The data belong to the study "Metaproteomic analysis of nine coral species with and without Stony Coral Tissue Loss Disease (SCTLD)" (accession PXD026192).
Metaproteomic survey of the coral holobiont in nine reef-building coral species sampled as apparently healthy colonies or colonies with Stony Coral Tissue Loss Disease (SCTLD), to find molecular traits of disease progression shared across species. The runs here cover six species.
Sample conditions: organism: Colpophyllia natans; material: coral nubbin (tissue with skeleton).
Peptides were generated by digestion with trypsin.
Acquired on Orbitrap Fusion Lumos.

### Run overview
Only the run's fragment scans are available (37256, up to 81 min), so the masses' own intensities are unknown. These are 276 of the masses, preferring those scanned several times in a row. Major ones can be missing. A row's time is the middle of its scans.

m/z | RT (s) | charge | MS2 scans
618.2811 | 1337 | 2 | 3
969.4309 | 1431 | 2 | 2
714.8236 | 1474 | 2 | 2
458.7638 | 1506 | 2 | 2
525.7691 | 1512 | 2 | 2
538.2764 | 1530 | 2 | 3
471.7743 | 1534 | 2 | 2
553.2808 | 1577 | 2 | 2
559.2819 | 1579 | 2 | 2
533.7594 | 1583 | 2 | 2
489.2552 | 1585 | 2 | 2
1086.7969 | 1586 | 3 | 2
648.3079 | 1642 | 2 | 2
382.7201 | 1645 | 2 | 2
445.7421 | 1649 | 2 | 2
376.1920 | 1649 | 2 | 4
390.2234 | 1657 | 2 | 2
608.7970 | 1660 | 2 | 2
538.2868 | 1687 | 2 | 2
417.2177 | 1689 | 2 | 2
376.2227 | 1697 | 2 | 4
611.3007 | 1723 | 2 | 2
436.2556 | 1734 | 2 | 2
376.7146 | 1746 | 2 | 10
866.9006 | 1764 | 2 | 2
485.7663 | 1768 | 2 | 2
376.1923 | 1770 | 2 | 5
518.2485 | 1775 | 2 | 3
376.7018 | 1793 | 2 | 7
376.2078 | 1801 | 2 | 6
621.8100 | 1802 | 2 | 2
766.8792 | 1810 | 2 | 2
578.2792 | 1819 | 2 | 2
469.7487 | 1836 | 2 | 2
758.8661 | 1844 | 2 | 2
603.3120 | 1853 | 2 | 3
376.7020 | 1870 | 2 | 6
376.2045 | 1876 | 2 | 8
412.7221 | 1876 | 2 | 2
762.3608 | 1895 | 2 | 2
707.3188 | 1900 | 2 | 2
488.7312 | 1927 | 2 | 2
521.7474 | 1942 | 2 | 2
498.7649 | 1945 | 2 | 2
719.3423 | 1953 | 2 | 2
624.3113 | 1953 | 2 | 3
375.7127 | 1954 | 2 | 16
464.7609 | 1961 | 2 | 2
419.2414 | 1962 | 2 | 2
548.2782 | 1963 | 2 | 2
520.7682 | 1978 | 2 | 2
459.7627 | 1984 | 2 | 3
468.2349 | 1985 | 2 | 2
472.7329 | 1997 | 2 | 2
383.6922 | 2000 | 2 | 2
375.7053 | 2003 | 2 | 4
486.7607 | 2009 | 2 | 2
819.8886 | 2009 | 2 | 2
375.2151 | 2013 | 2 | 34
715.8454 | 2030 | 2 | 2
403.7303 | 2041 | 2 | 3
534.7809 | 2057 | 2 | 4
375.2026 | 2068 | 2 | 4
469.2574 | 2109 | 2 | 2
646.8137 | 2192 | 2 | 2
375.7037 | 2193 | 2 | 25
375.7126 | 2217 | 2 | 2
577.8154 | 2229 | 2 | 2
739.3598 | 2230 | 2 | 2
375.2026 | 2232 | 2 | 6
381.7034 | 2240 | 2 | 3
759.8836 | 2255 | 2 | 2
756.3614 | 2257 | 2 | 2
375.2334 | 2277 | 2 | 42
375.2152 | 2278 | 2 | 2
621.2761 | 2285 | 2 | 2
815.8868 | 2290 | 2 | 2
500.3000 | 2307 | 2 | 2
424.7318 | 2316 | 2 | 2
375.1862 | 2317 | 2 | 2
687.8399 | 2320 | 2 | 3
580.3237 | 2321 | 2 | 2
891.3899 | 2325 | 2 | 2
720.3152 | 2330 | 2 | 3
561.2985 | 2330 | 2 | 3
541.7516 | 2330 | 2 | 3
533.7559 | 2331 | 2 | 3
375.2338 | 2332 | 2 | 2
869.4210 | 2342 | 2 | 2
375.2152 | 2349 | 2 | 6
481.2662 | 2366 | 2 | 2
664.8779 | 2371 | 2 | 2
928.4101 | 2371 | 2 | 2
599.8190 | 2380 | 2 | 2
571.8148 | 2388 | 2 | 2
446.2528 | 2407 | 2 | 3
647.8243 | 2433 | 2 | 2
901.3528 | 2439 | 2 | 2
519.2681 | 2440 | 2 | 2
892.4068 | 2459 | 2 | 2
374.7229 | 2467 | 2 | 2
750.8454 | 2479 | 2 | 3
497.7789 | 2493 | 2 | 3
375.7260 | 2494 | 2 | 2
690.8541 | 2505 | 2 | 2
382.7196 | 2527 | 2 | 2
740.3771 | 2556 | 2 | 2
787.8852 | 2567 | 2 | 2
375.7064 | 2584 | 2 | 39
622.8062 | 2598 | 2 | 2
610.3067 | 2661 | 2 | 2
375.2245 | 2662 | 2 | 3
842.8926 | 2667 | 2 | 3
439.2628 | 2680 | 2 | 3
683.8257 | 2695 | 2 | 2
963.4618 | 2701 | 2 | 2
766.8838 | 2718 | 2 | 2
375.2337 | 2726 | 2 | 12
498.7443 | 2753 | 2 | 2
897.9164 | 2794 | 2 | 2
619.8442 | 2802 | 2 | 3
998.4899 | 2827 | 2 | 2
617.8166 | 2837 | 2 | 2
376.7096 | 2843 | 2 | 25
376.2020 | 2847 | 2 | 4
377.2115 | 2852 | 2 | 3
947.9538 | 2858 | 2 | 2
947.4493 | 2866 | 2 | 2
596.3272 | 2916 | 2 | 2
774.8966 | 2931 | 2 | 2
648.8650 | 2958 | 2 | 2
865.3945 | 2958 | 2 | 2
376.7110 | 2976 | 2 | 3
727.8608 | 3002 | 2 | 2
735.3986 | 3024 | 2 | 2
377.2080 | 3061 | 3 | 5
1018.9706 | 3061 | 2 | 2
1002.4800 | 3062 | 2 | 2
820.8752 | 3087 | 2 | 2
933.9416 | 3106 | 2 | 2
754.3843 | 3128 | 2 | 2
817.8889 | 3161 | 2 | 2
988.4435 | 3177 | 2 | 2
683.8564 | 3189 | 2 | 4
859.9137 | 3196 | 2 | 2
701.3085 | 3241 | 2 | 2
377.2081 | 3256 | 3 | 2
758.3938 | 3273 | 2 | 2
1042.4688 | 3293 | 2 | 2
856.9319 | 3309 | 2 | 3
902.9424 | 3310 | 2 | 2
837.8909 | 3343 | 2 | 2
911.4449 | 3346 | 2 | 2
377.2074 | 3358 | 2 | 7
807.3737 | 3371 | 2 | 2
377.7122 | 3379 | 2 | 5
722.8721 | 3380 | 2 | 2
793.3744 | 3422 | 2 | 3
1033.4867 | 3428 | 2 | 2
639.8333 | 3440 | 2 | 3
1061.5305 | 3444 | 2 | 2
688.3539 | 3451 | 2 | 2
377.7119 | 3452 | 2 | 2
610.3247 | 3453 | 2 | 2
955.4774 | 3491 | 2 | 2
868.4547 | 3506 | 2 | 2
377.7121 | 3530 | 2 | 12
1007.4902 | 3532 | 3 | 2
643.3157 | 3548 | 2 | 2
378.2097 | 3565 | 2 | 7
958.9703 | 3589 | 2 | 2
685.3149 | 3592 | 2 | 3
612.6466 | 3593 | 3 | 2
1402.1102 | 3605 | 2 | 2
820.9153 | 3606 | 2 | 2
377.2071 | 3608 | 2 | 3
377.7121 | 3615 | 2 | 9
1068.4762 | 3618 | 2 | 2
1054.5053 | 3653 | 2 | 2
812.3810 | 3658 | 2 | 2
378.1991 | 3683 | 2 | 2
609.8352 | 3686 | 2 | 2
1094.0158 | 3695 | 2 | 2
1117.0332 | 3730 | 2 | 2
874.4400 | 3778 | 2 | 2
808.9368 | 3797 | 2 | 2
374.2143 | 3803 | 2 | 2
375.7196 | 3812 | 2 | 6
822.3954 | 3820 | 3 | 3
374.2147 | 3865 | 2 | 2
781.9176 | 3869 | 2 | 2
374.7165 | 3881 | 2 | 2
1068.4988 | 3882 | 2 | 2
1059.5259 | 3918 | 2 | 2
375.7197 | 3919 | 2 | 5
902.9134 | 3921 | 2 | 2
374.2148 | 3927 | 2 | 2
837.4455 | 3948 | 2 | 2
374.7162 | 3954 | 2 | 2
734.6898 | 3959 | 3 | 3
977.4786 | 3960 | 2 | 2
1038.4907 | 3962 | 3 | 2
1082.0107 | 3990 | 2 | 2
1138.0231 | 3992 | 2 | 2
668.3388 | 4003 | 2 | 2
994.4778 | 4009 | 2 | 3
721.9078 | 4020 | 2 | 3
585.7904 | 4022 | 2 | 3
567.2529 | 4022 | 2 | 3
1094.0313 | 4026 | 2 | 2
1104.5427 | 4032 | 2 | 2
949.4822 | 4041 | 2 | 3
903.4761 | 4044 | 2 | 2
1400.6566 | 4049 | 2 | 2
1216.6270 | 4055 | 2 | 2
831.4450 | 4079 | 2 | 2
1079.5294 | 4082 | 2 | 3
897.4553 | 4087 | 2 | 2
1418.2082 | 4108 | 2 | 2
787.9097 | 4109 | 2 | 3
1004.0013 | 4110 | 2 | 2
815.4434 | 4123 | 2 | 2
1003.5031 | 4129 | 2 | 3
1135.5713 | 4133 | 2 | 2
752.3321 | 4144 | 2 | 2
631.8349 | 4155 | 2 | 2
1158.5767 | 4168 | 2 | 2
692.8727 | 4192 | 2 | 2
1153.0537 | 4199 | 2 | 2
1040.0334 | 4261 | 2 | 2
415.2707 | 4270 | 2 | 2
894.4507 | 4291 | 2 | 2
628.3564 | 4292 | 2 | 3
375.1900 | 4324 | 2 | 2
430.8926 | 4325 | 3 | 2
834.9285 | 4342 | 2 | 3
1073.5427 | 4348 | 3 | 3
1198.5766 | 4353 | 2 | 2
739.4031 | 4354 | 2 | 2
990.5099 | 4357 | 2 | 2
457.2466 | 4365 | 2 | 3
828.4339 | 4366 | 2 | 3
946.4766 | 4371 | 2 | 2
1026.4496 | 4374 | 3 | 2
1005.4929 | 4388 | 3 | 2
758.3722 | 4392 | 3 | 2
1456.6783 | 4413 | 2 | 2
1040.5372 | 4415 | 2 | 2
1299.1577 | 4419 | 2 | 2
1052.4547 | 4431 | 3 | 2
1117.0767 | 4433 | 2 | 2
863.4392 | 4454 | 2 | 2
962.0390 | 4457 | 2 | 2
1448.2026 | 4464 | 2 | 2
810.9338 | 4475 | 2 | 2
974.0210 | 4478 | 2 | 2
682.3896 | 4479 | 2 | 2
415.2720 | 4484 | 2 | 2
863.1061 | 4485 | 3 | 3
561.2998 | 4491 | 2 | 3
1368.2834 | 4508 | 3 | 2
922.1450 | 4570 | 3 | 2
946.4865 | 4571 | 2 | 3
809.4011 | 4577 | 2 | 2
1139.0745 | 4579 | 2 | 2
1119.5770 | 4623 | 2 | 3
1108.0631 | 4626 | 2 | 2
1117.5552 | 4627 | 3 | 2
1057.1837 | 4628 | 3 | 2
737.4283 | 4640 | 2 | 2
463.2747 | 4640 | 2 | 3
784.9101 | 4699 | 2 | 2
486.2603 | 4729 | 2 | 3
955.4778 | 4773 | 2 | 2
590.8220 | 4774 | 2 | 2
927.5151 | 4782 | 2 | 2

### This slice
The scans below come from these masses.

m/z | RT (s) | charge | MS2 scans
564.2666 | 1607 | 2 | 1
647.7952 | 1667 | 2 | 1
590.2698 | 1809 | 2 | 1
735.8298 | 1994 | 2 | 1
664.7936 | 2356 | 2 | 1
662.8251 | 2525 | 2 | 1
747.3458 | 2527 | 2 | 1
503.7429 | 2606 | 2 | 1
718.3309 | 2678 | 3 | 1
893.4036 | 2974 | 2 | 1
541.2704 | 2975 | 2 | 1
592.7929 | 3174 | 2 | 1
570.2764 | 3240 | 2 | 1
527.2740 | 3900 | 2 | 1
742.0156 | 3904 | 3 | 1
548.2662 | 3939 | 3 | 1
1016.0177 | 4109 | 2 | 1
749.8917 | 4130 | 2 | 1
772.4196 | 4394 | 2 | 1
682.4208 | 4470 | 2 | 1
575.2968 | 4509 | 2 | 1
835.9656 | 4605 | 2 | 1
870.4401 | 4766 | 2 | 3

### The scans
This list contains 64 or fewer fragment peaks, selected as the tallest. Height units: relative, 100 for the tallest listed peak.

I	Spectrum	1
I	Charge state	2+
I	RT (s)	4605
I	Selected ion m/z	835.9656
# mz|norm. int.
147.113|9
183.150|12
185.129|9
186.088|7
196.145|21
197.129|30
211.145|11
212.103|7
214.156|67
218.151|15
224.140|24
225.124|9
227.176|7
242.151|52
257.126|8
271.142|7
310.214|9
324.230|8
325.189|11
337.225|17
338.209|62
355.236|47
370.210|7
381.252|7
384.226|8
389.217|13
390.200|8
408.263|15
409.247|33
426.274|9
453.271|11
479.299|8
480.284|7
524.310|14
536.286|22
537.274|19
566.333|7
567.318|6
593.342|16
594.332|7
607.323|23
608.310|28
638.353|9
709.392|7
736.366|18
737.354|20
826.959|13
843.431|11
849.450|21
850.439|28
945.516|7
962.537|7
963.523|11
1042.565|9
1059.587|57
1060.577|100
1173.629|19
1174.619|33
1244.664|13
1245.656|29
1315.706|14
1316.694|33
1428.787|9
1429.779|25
Peak labels:
m/z 147.113: y1
m/z 218.151: y2
m/z 389.217: y4
m/z 536.286: y5
m/z 607.323: y6
m/z 736.366: y7
m/z 849.450: y8
m/z 962.537: y9
m/z 1059.587: y10
m/z 1174.619: y11
m/z 1245.656: y12
m/z 1316.694: y13
m/z 1429.779: y14
m/z 242.151: b2
m/z 355.236: b3
m/z 426.274: b4
m/z 709.392: b7
m/z 945.516: y9-NH3
m/z 1042.565: y10-NH3
m/z 224.140: b2-H2O
m/z 225.124: b2-NH3
m/z 337.225: b3-H2O
m/z 338.209: b3-NH3
m/z 408.263: b4-H2O
m/z 409.247: b4-NH3
m/z 479.299: b5-H2O
m/z 480.284: b5-NH3
m/z 594.332: b6-H2O
m/z 214.156: a2
m/z 826.959: parent-H2O++
m/z 183.150: int PI-CO
m/z 185.129: int LA
m/z 186.088: int NA
m/z 211.145: int PI
m/z 227.176: int LL
m/z 324.230: int PIL
m/z 453.271: int PILE
m/z 524.310: int PILEA
Candidate: QLLAAN(+0.98)PILEAFGNAK
Reliability: 40%
Also possible: QLLAANPILEAFGNAK picked at isotope +1, 25%; QLLAANPILEAFGN(+0.98)AK, 10%

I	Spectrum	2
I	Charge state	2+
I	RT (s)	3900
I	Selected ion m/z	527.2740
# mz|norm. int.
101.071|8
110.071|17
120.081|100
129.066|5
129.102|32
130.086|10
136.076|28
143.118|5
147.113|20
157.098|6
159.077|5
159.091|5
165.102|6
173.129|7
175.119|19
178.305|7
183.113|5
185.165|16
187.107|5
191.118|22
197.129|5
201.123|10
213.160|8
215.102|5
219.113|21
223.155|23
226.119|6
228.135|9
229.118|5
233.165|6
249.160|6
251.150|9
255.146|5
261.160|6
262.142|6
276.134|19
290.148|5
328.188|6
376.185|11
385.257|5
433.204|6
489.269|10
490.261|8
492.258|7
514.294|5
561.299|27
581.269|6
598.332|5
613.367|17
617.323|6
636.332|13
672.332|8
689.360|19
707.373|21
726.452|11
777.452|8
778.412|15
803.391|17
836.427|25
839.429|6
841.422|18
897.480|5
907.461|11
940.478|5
Peak labels:
m/z 147.113: y1
m/z 262.142: y2
m/z 376.185: y3
m/z 489.269: y4
m/z 636.332: y5
m/z 707.373: y6
m/z 778.412: y7
m/z 129.066: b2
m/z 276.134: b3
m/z 129.102: y1-H2O
m/z 130.086: y1-NH3
m/z 689.360: y6-H2O
m/z 907.461: y8-H2O
m/z 101.071: a2
m/z 120.081: immonium F
Candidate: AGFAAFLNDK
Reliability: 99%

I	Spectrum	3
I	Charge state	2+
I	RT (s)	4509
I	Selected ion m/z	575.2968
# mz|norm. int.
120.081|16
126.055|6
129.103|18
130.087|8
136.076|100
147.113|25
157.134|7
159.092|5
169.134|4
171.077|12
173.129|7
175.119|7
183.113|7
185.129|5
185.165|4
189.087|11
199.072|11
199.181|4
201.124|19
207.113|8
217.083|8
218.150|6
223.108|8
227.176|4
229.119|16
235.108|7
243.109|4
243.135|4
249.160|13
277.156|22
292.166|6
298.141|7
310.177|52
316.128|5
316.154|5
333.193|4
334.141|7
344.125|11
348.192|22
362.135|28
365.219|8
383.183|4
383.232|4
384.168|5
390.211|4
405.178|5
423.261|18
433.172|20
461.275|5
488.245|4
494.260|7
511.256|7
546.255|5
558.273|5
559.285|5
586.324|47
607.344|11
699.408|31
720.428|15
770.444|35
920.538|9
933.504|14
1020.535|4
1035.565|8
Peak labels:
m/z 147.113: y1
m/z 310.177: y2
m/z 423.261: y3
m/z 586.324: y4
m/z 699.408: y5
m/z 770.444: y6
m/z 933.504: y7
m/z 1020.535: y8
m/z 217.083: b2
m/z 129.103: y1-H2O
m/z 130.087: y1-NH3
m/z 292.166: y2-H2O
m/z 199.072: b2-H2O
m/z 362.135: b3-H2O
m/z 433.172: b4-H2O
m/z 546.255: b5-H2O
m/z 189.087: a2
m/z 157.134: int AI-CO
m/z 185.129: int AI
m/z 207.113: int YA-CO
m/z 235.108: int YA
m/z 249.160: int IY-CO
m/z 277.156: int IY
m/z 348.192: int YAI
m/z 461.275: int AIYI
m/z 511.256: int YAIY
m/z 136.076: immonium Y
Candidate: ESYAIYIYK
Reliability: 99%

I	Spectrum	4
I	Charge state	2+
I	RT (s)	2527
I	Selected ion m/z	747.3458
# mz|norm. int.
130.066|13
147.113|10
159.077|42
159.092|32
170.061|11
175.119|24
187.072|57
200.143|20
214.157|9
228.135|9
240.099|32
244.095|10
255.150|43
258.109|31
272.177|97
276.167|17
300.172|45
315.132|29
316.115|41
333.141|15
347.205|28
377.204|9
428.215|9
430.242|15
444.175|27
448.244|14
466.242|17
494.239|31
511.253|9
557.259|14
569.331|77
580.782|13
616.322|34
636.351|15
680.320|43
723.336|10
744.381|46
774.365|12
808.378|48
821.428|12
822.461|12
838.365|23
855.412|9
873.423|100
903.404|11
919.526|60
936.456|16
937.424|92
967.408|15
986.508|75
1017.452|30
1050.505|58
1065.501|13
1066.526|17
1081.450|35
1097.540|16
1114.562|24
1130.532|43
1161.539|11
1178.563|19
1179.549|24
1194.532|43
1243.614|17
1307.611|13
Peak labels:
m/z 175.119: y1
m/z 276.167: y2
m/z 347.205: y3
m/z 494.239: y4
m/z 680.320: y5
m/z 808.378: y6
m/z 937.424: y7
m/z 1050.505: y8
m/z 1178.563: y9
m/z 1307.611: y10
m/z 187.072: b2
m/z 316.115: b3
m/z 444.175: b4
m/z 557.259: b5
m/z 430.242: y4-CH4SO
m/z 616.322: y5-CH4SO
m/z 744.381: y6-CH4SO
m/z 873.423: y7-CH4SO
m/z 986.508: y8-CH4SO
m/z 1114.562: y9-CH4SO
m/z 1161.539: y9-NH3
m/z 580.782: y9-H2O++
m/z 1243.614: y10-CH4SO
m/z 159.077: a2
m/z 159.092: immonium W
Candidate: N(+0.98)AEQLEQWM(+15.99)ATR
Reliability: 95%

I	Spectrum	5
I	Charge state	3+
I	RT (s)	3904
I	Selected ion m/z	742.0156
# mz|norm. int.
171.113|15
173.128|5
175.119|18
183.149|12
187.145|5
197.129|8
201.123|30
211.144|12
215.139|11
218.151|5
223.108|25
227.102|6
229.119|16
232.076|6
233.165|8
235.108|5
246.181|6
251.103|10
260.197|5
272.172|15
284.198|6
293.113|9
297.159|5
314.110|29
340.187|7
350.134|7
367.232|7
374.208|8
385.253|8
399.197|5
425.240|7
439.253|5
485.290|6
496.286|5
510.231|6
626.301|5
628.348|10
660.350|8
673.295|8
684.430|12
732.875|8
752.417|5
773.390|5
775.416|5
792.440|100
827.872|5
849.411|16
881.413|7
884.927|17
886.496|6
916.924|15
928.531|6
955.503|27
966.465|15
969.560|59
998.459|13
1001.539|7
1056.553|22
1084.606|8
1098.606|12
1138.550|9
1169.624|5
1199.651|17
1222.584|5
Peak labels: -
Candidate: unknown

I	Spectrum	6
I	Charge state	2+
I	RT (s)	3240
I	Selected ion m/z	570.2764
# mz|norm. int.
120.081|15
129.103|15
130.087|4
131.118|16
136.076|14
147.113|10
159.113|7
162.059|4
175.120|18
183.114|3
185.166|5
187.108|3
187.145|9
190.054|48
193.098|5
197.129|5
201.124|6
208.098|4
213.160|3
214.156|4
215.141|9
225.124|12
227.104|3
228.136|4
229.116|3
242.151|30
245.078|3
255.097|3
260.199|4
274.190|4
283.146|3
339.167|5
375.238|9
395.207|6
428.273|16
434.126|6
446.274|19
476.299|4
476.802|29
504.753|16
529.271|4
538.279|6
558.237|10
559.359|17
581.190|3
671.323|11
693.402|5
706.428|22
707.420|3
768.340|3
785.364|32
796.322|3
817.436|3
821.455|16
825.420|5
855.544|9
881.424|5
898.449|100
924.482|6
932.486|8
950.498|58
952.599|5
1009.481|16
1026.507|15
Peak labels:
m/z 175.120: y1
m/z 274.190: y2
m/z 375.238: y3
m/z 446.274: y4
m/z 559.359: y5
m/z 706.428: y6
m/z 821.455: y7
m/z 950.498: y8
m/z 190.054: b1
m/z 434.126: b3
m/z 581.190: b4
m/z 932.486: y8-H2O
m/z 255.097: b2-CH4SO
m/z 162.059: a1
m/z 538.279: parent-CH4SO++
m/z 120.081: immonium F
Candidate: (+42.01)-M(+15.99)EDFLATVR
Reliability: 99%

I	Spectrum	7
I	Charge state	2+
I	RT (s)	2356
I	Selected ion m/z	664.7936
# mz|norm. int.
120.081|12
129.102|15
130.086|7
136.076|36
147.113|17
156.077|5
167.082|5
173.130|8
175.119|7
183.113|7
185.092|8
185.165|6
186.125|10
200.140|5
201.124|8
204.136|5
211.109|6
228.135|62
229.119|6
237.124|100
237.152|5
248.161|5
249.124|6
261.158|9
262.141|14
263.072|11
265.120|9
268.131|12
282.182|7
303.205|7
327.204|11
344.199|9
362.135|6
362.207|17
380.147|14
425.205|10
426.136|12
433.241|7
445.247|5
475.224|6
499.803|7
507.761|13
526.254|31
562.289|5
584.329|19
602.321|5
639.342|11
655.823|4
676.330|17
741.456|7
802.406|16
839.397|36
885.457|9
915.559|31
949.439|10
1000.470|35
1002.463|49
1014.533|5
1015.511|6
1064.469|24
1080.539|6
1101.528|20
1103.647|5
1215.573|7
Peak labels:
m/z 147.113: y1
m/z 262.141: y2
m/z 425.205: y3
m/z 526.254: y4
m/z 639.342: y5
m/z 802.406: y6
m/z 949.439: y7
m/z 475.224: y7++
m/z 1064.469: y8
m/z 265.120: b2
m/z 380.147: b3
m/z 129.102: y1-H2O
m/z 130.086: y1-NH3
m/z 1000.470: y8-CH4SO
m/z 362.135: b3-H2O
m/z 237.124: a2
m/z 426.136: int YDM(+15.99)
m/z 136.076: immonium Y
Candidate: TYDM(+15.99)YITYDK
Reliability: 99%
Probably mixed in: INVYYNEATGGK (2+, m/z 664.83): y2 204.136, b2 228.135, y3 261.158, b3 327.204, y4 362.207, y5 433.241, y6 562.289, y7 676.330, y8 839.397, y9 1002.463, y10 1101.528, y11 1215.573

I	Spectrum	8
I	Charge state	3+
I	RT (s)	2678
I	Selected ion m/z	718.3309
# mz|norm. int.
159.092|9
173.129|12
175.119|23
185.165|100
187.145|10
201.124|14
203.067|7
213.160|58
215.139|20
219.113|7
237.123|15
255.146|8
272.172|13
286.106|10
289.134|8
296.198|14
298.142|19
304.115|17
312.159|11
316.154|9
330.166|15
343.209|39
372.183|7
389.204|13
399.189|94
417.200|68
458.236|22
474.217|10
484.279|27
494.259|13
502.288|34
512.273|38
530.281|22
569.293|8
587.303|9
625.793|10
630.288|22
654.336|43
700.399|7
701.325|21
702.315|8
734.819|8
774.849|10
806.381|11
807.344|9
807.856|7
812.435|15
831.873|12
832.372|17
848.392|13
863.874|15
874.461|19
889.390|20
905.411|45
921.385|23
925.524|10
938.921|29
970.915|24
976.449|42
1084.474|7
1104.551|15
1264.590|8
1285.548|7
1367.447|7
Peak labels:
m/z 175.119: y1
m/z 272.172: y2
m/z 343.209: y3
m/z 458.236: y4
m/z 630.288: y6
m/z 701.325: y7
m/z 848.392: y8
m/z 905.411: y9
m/z 976.449: y10
m/z 1104.551: y11
m/z 1264.590: y12
m/z 734.819: y14++
m/z 863.874: y17++
m/z 921.385: y18++
m/z 970.915: y19++
m/z 213.160: b2
m/z 255.146: y2-NH3
m/z 831.873: y17-CH4SO++
m/z 938.921: y19-CH4SO++
m/z 185.165: a2
m/z 832.372: y17-CH4SO++ isotope
Candidate: LVVDNGSGM(+15.99)C(+57.02)KAGFAGDDAPR
Reliability: 99%

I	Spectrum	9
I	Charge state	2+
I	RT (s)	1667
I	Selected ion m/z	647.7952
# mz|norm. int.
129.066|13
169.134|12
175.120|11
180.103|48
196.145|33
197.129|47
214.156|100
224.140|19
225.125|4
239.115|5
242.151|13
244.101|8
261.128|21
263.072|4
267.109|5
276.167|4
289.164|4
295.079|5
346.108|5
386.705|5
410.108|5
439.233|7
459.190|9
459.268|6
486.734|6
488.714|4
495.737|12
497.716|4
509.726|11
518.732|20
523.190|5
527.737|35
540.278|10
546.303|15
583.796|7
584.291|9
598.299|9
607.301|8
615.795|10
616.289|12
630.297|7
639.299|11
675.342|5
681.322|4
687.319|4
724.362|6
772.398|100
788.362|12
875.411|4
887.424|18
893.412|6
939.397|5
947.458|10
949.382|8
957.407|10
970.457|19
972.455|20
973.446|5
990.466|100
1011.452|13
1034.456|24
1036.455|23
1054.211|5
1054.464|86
Peak labels:
m/z 175.120: y1
m/z 289.164: y2
m/z 459.268: y4
m/z 546.303: y5
m/z 675.342: y6
m/z 772.398: y7
m/z 386.705: y7++
m/z 887.424: y8
m/z 1034.456: y9
m/z 261.128: b2
m/z 523.190: b4
m/z 970.457: y9-CH4SO
m/z 197.129: b2-CH4SO
m/z 459.190: b4-CH4SO
m/z 615.795: parent-CH4SO++
Candidate: LM(+15.99)M(+15.99)DPESGLNR
Reliability: 99%

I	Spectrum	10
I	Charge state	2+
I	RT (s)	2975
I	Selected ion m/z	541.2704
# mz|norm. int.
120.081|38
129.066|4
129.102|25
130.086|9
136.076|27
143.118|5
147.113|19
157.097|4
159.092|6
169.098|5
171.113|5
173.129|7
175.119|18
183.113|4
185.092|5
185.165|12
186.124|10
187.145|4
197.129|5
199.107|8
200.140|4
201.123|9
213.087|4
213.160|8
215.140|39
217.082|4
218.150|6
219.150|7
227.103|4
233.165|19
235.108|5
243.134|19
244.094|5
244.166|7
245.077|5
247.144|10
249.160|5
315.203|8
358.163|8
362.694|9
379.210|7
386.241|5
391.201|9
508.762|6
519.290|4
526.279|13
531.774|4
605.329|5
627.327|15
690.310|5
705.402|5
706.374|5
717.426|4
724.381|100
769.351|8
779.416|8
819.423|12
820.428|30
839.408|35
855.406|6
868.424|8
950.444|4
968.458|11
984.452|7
Peak labels:
m/z 175.119: y1
m/z 379.210: y3
m/z 526.279: y4
m/z 627.327: y5
m/z 724.381: y6
m/z 362.694: y6++
m/z 839.408: y7
m/z 968.458: y8
m/z 243.134: b2
m/z 358.163: b3
m/z 706.374: y6-H2O
m/z 950.444: y8-H2O
m/z 215.140: a2
m/z 171.113: int PT-CO
m/z 185.092: int DP-CO
m/z 199.107: int PT
m/z 213.087: int DP
m/z 217.082: int ED-CO
m/z 245.077: int ED
m/z 120.081: immonium F
Candidate: LEDPTFFGR
Reliability: 99%

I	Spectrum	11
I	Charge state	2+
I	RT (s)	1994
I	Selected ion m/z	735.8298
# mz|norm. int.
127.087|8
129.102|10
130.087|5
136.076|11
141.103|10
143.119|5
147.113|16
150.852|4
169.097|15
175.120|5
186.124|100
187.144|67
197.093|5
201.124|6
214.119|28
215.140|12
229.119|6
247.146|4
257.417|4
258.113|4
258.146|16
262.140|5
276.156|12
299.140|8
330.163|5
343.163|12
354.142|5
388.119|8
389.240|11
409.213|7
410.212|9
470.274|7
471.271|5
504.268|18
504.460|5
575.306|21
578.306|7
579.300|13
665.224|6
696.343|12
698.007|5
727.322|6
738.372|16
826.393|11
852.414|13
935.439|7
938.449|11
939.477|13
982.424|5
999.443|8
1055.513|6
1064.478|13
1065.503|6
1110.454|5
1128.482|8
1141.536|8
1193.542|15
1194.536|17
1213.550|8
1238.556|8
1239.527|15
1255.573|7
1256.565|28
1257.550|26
Peak labels:
m/z 147.113: y1
m/z 276.156: y2
m/z 389.240: y3
m/z 504.268: y4
m/z 575.306: y5
m/z 738.372: y6
m/z 852.414: y7
m/z 999.443: y8
m/z 1128.482: y9
m/z 1257.550: y10
m/z 214.119: b2
m/z 343.163: b3
m/z 129.102: y1-H2O
m/z 130.087: y1-NH3
m/z 258.146: y2-H2O
m/z 982.424: y8-NH3
m/z 1193.542: y10-CH4SO
m/z 1239.527: y10-H2O
m/z 197.093: b2-NH3
m/z 186.124: a2
m/z 727.322: parent-NH3++
m/z 201.124: int VE-CO
m/z 229.119: int VE
m/z 136.076: immonium Y
m/z 1194.536: y10-CH4SO isotope
Candidate: NVEEM(+15.99)NYADIEK
Reliability: 99%

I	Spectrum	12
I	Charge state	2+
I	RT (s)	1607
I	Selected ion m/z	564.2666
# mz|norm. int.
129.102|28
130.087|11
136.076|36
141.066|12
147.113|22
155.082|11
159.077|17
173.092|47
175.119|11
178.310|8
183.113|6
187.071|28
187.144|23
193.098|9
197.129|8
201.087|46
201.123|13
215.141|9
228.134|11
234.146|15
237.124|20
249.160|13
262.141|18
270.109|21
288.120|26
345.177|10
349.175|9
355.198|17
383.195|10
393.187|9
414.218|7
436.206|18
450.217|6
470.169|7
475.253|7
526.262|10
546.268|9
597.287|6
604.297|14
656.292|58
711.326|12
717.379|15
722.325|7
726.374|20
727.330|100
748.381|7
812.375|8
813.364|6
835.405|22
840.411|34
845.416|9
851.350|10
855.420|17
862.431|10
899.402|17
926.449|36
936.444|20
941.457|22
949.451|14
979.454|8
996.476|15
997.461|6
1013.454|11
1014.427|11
Peak labels:
m/z 147.113: y1
m/z 262.141: y2
m/z 349.175: y3
m/z 436.206: y4
m/z 656.292: y6
m/z 727.330: y7
m/z 840.411: y8
m/z 941.457: y9
m/z 187.071: b2
m/z 288.120: b3
m/z 129.102: y1-H2O
m/z 130.087: y1-NH3
m/z 270.109: b3-H2O
m/z 383.195: b4-H2O
m/z 159.077: a2
m/z 136.076: immonium Y
Candidate: GETLAGYSSDK
Reliability: 99%

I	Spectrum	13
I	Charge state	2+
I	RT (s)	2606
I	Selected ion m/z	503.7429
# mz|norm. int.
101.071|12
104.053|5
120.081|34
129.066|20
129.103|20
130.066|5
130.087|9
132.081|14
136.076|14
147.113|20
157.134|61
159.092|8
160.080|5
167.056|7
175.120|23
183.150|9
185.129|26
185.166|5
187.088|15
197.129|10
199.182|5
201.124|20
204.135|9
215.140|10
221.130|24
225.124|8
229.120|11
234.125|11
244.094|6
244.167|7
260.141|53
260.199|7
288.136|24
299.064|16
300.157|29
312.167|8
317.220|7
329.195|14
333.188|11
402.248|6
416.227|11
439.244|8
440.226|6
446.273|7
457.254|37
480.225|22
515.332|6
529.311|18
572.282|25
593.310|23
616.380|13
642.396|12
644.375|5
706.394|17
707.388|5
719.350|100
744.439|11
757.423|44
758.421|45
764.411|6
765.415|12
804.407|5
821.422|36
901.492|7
Peak labels:
m/z 175.120: y1
m/z 329.195: y3
m/z 457.254: y4
m/z 572.282: y5
m/z 719.350: y6
m/z 288.136: b2
m/z 312.167: y3-NH3
m/z 439.244: y4-H2O
m/z 440.226: y4-NH3
m/z 260.141: a2
m/z 101.071: immonium Q
m/z 120.081: immonium F
m/z 159.092: immonium W
Candidate: TWFN(+0.98)QPGR
Reliability: 99%

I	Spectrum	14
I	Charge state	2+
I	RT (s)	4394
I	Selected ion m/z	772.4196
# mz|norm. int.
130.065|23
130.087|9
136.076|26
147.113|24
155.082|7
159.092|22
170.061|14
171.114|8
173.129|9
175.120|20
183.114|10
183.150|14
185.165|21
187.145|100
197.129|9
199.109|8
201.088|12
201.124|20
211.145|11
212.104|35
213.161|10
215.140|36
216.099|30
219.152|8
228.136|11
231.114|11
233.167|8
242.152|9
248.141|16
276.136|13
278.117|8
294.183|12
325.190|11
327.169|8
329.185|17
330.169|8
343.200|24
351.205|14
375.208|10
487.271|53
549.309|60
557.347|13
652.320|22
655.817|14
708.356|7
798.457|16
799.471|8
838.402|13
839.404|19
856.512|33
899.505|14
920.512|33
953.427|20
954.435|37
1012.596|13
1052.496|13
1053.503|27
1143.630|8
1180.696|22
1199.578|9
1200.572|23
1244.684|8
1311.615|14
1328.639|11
Peak labels:
m/z 147.113: y1
m/z 487.271: y4
m/z 798.457: y7
m/z 899.505: y8
m/z 1012.596: y9
m/z 1143.630: y10
m/z 216.099: b2
m/z 329.185: b3
m/z 130.087: y1-NH3
m/z 159.092: immonium W
Candidate: TNLAMITPTLPGWK picked at isotope +1
Reliability: 75%
Also possible: TN(+0.98)LAMITPTLPGWK, 5%
The 1 Da shift has two readings: isotope or deamidation.

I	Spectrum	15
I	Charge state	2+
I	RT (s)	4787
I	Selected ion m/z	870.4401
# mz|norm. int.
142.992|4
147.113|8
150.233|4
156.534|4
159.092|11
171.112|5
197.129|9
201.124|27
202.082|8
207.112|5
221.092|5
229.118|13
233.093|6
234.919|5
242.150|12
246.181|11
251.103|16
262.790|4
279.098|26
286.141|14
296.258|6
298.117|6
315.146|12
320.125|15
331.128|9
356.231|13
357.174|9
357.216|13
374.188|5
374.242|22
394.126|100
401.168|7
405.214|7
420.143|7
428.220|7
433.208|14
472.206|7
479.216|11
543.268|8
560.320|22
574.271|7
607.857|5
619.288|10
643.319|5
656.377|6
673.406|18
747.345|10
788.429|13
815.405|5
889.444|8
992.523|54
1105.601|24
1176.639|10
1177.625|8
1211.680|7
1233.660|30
Peak labels:
m/z 147.113: y1
m/z 246.181: y2
m/z 374.242: y3
m/z 560.320: y4
m/z 673.406: y5
m/z 788.429: y6
m/z 992.523: y8
m/z 1105.601: y9
m/z 1176.639: y10
m/z 1233.660: y11
m/z 279.098: b2
m/z 394.126: b3
m/z 356.231: y3-H2O
m/z 357.216: y3-NH3
m/z 656.377: y5-NH3
m/z 251.103: a2
m/z 171.112: int IG
m/z 201.124: int DI-CO
m/z 229.118: int DI
m/z 242.150: int IGA
m/z 286.141: int DIG
m/z 315.146: int WQ
m/z 320.125: int GFD
m/z 401.168: int DDIG
m/z 433.208: int LGFD
m/z 159.092: immonium W
Candidate: YDDIGALGFDLWQVK
Reliability: 99%

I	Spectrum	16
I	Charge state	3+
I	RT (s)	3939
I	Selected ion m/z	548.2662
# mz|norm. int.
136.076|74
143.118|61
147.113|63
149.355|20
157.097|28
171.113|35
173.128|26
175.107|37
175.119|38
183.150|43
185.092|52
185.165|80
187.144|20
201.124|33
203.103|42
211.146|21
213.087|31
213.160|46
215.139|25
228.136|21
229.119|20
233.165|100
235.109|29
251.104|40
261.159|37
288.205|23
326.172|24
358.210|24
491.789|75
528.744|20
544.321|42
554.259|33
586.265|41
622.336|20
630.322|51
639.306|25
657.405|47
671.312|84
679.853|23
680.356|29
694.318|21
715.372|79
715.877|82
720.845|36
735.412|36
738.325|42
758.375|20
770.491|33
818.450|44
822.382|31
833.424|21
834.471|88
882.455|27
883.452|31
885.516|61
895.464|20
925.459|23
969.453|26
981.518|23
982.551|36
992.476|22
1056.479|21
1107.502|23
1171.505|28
Peak labels: -
Candidate: no peptide assigned

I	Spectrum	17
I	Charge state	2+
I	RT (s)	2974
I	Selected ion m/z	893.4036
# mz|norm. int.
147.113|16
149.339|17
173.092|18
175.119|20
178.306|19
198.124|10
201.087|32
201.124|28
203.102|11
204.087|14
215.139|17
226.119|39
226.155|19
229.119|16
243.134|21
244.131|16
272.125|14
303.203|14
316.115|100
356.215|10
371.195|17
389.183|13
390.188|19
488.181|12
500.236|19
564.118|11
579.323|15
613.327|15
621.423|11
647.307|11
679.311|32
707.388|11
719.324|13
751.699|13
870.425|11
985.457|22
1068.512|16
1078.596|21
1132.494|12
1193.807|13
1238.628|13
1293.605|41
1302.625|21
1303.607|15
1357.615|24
Peak labels:
m/z 147.113: y1
m/z 303.203: y3
m/z 579.323: y5
m/z 870.425: y8
m/z 985.457: y9
m/z 1132.494: y10
m/z 1357.615: y12
m/z 679.311: y12++
m/z 201.087: b2
m/z 316.115: b3
m/z 647.307: y12-CH4SO++
m/z 173.092: a2
m/z 488.181: int PQM(+15.99)D
Candidate: AEDIPQM(+15.99)DSGFFEGVK
Reliability: 99%

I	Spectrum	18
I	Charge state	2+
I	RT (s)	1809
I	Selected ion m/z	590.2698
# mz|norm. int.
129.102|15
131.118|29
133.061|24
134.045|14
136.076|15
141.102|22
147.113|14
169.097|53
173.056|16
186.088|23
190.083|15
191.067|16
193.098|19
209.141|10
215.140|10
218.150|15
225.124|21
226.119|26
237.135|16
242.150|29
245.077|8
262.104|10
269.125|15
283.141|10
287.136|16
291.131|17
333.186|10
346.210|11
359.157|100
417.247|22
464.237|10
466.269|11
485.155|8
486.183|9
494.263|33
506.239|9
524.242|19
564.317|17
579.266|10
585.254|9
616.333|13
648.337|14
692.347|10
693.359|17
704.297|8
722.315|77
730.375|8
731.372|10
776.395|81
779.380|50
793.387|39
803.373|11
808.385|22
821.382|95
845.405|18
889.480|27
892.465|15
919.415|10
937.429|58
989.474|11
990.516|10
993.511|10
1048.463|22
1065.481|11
Peak labels:
m/z 134.045: y1
m/z 191.067: y2
m/z 262.104: y3
m/z 359.157: y4
m/z 237.135: b2
m/z 506.239: b5
m/z 722.315: b7
m/z 821.382: b8
m/z 989.474: b10
m/z 173.056: y2-H2O
m/z 704.297: b7-H2O
m/z 803.373: b8-H2O
m/z 209.141: a2
m/z 793.387: a8
m/z 226.119: int PAG
Candidate: HVGPDTDVPAGD
Reliability: 99%

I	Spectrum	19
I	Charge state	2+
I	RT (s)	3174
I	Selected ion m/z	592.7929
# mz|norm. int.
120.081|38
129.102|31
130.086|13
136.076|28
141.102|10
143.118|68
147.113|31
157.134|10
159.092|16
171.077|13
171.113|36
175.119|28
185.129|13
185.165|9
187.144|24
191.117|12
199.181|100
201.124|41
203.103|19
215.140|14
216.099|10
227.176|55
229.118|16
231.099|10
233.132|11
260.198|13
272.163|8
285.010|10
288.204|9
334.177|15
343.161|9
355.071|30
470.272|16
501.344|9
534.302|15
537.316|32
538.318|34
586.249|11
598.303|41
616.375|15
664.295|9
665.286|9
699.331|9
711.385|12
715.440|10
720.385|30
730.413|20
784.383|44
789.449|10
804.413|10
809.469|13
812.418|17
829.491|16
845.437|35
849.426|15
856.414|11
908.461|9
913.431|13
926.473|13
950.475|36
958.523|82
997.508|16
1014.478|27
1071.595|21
Peak labels:
m/z 175.119: y1
m/z 288.204: y2
m/z 598.303: y4
m/z 784.383: y5
m/z 913.431: y6
m/z 1014.478: y7
m/z 171.113: b2
m/z 272.163: b3
m/z 534.302: y4-CH4SO
m/z 720.385: y5-CH4SO
m/z 849.426: y6-CH4SO
m/z 950.475: y7-CH4SO
m/z 143.118: a2
m/z 136.076: immonium Y
m/z 159.092: immonium W
Candidate: AVTEWYM(+15.99)LR
Reliability: 99%

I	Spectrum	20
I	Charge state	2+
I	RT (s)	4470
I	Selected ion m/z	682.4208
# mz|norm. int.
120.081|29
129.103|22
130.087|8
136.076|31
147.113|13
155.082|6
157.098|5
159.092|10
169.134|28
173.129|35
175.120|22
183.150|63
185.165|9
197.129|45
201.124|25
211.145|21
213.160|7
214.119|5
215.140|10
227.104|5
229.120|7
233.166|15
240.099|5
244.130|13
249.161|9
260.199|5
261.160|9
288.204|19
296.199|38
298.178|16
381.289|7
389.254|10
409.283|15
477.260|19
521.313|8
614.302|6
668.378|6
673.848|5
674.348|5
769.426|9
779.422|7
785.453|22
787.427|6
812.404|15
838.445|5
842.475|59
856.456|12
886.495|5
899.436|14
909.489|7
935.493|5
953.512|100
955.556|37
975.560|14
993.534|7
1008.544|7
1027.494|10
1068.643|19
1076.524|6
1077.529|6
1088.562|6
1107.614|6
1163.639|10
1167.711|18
Peak labels:
m/z 175.120: y1
m/z 389.254: y3
m/z 785.453: y7
m/z 842.475: y8
m/z 955.556: y9
m/z 1068.643: y10
m/z 1167.711: y11
m/z 197.129: b2
m/z 296.199: b3
m/z 409.283: b4
m/z 169.134: a2
m/z 381.289: a4
Candidate: PVVLLGPIADITR
Reliability: 99%

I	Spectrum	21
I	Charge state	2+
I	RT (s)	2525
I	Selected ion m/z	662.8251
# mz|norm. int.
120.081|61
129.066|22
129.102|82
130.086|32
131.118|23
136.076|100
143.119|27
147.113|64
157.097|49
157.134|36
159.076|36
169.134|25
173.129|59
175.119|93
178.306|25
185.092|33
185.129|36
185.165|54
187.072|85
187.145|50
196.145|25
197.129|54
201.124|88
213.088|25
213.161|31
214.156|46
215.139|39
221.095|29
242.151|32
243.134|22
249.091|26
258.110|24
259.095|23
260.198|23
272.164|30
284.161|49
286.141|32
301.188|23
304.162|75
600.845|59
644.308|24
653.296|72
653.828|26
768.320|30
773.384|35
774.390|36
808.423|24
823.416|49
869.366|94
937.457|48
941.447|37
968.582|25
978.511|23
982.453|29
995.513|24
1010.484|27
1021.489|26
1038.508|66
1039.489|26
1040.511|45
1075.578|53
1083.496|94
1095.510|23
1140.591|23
Peak labels:
m/z 175.119: y1
m/z 304.162: y2
m/z 653.296: y5
m/z 768.320: y6
m/z 869.366: y7
m/z 982.453: y8
m/z 1083.496: y9
m/z 242.151: b2
m/z 1021.489: b9
m/z 214.156: a2
m/z 653.828: parent-H2O++
m/z 136.076: immonium Y
Candidate: QLTITDYADQ(+0.98)R
Reliability: 99%

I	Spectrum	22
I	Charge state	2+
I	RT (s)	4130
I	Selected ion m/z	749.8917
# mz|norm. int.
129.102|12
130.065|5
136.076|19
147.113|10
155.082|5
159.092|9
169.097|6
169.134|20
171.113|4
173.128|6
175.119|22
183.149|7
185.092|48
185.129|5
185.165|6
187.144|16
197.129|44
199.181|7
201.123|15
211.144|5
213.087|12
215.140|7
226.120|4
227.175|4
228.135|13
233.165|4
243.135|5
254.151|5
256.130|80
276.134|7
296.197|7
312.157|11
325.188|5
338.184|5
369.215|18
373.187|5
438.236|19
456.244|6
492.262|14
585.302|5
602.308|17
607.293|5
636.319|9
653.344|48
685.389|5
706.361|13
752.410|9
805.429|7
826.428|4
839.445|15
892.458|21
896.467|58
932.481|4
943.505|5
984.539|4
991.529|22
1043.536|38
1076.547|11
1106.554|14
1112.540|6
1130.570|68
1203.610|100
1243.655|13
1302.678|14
Peak labels:
m/z 175.119: y1
m/z 338.184: y2
m/z 653.344: y5
m/z 752.410: y6
m/z 839.445: y7
m/z 896.467: y8
m/z 1043.536: y9
m/z 1130.570: y10
m/z 1243.655: y11
m/z 185.092: b2
m/z 256.130: b3
m/z 369.215: b4
m/z 456.244: b5
m/z 636.319: y5-NH3
m/z 438.236: b5-H2O
m/z 585.302: b6-H2O
m/z 228.135: a3
m/z 169.097: int PA
m/z 169.134: int VP-CO
m/z 173.128: int LS-CO
m/z 185.129: int AL
m/z 197.129: int VP
m/z 201.123: int LS
m/z 136.076: immonium Y
Candidate: (+42.01)-AAALSFGSVPAFYR
Reliability: 99%

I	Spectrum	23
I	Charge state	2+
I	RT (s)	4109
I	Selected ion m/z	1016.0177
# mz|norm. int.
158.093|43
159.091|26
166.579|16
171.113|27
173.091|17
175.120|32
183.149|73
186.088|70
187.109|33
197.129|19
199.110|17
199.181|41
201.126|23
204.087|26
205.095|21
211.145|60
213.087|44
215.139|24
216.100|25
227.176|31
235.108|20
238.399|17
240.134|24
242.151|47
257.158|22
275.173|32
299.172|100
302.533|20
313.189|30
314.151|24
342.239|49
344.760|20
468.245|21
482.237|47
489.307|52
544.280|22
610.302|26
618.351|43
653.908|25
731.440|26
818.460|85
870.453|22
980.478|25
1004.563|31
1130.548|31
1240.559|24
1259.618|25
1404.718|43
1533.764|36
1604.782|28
Peak labels:
m/z 275.173: y2
m/z 489.307: y4
m/z 618.351: y5
m/z 731.440: y6
m/z 818.460: y7
m/z 1604.782: y15
m/z 186.088: b2
m/z 299.172: b3
m/z 158.093: a2
m/z 313.189: int ALQ
Candidate: NALQSEGDDLAVSLETLQK
Reliability: 90%

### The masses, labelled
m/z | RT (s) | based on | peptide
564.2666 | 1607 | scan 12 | GETLAGYSSDK
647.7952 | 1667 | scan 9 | LM(+15.99)M(+15.99)DPESGLNR
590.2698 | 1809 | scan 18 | HVGPDTDVPAGD
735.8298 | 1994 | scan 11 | NVEEM(+15.99)NYADIEK
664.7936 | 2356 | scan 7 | TYDM(+15.99)YITYDK
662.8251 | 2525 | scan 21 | QLTITDYADQ(+0.98)R
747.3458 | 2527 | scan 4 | N(+0.98)AEQLEQWM(+15.99)ATR
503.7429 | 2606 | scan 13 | TWFN(+0.98)QPGR
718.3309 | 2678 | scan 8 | LVVDNGSGM(+15.99)C(+57.02)KAGFAGDDAPR
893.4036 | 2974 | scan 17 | AEDIPQM(+15.99)DSGFFEGVK
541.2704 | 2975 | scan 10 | LEDPTFFGR
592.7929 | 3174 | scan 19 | AVTEWYM(+15.99)LR
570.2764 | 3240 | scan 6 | (+42.01)-M(+15.99)EDFLATVR
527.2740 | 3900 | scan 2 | AGFAAFLNDK
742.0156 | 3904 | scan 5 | unknown
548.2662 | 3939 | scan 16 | unknown
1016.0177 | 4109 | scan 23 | NALQSEGDDLAVSLETLQK
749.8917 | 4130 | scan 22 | (+42.01)-AAALSFGSVPAFYR
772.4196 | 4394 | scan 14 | TNLAMITPTLPGWK picked at isotope +1 (uncertain)
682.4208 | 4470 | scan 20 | PVVLLGPIADITR
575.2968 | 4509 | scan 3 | ESYAIYIYK
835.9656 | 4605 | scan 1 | QLLAAN(+0.98)PILEAFGNAK (only a guess)
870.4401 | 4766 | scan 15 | YDDIGALGFDLWQVK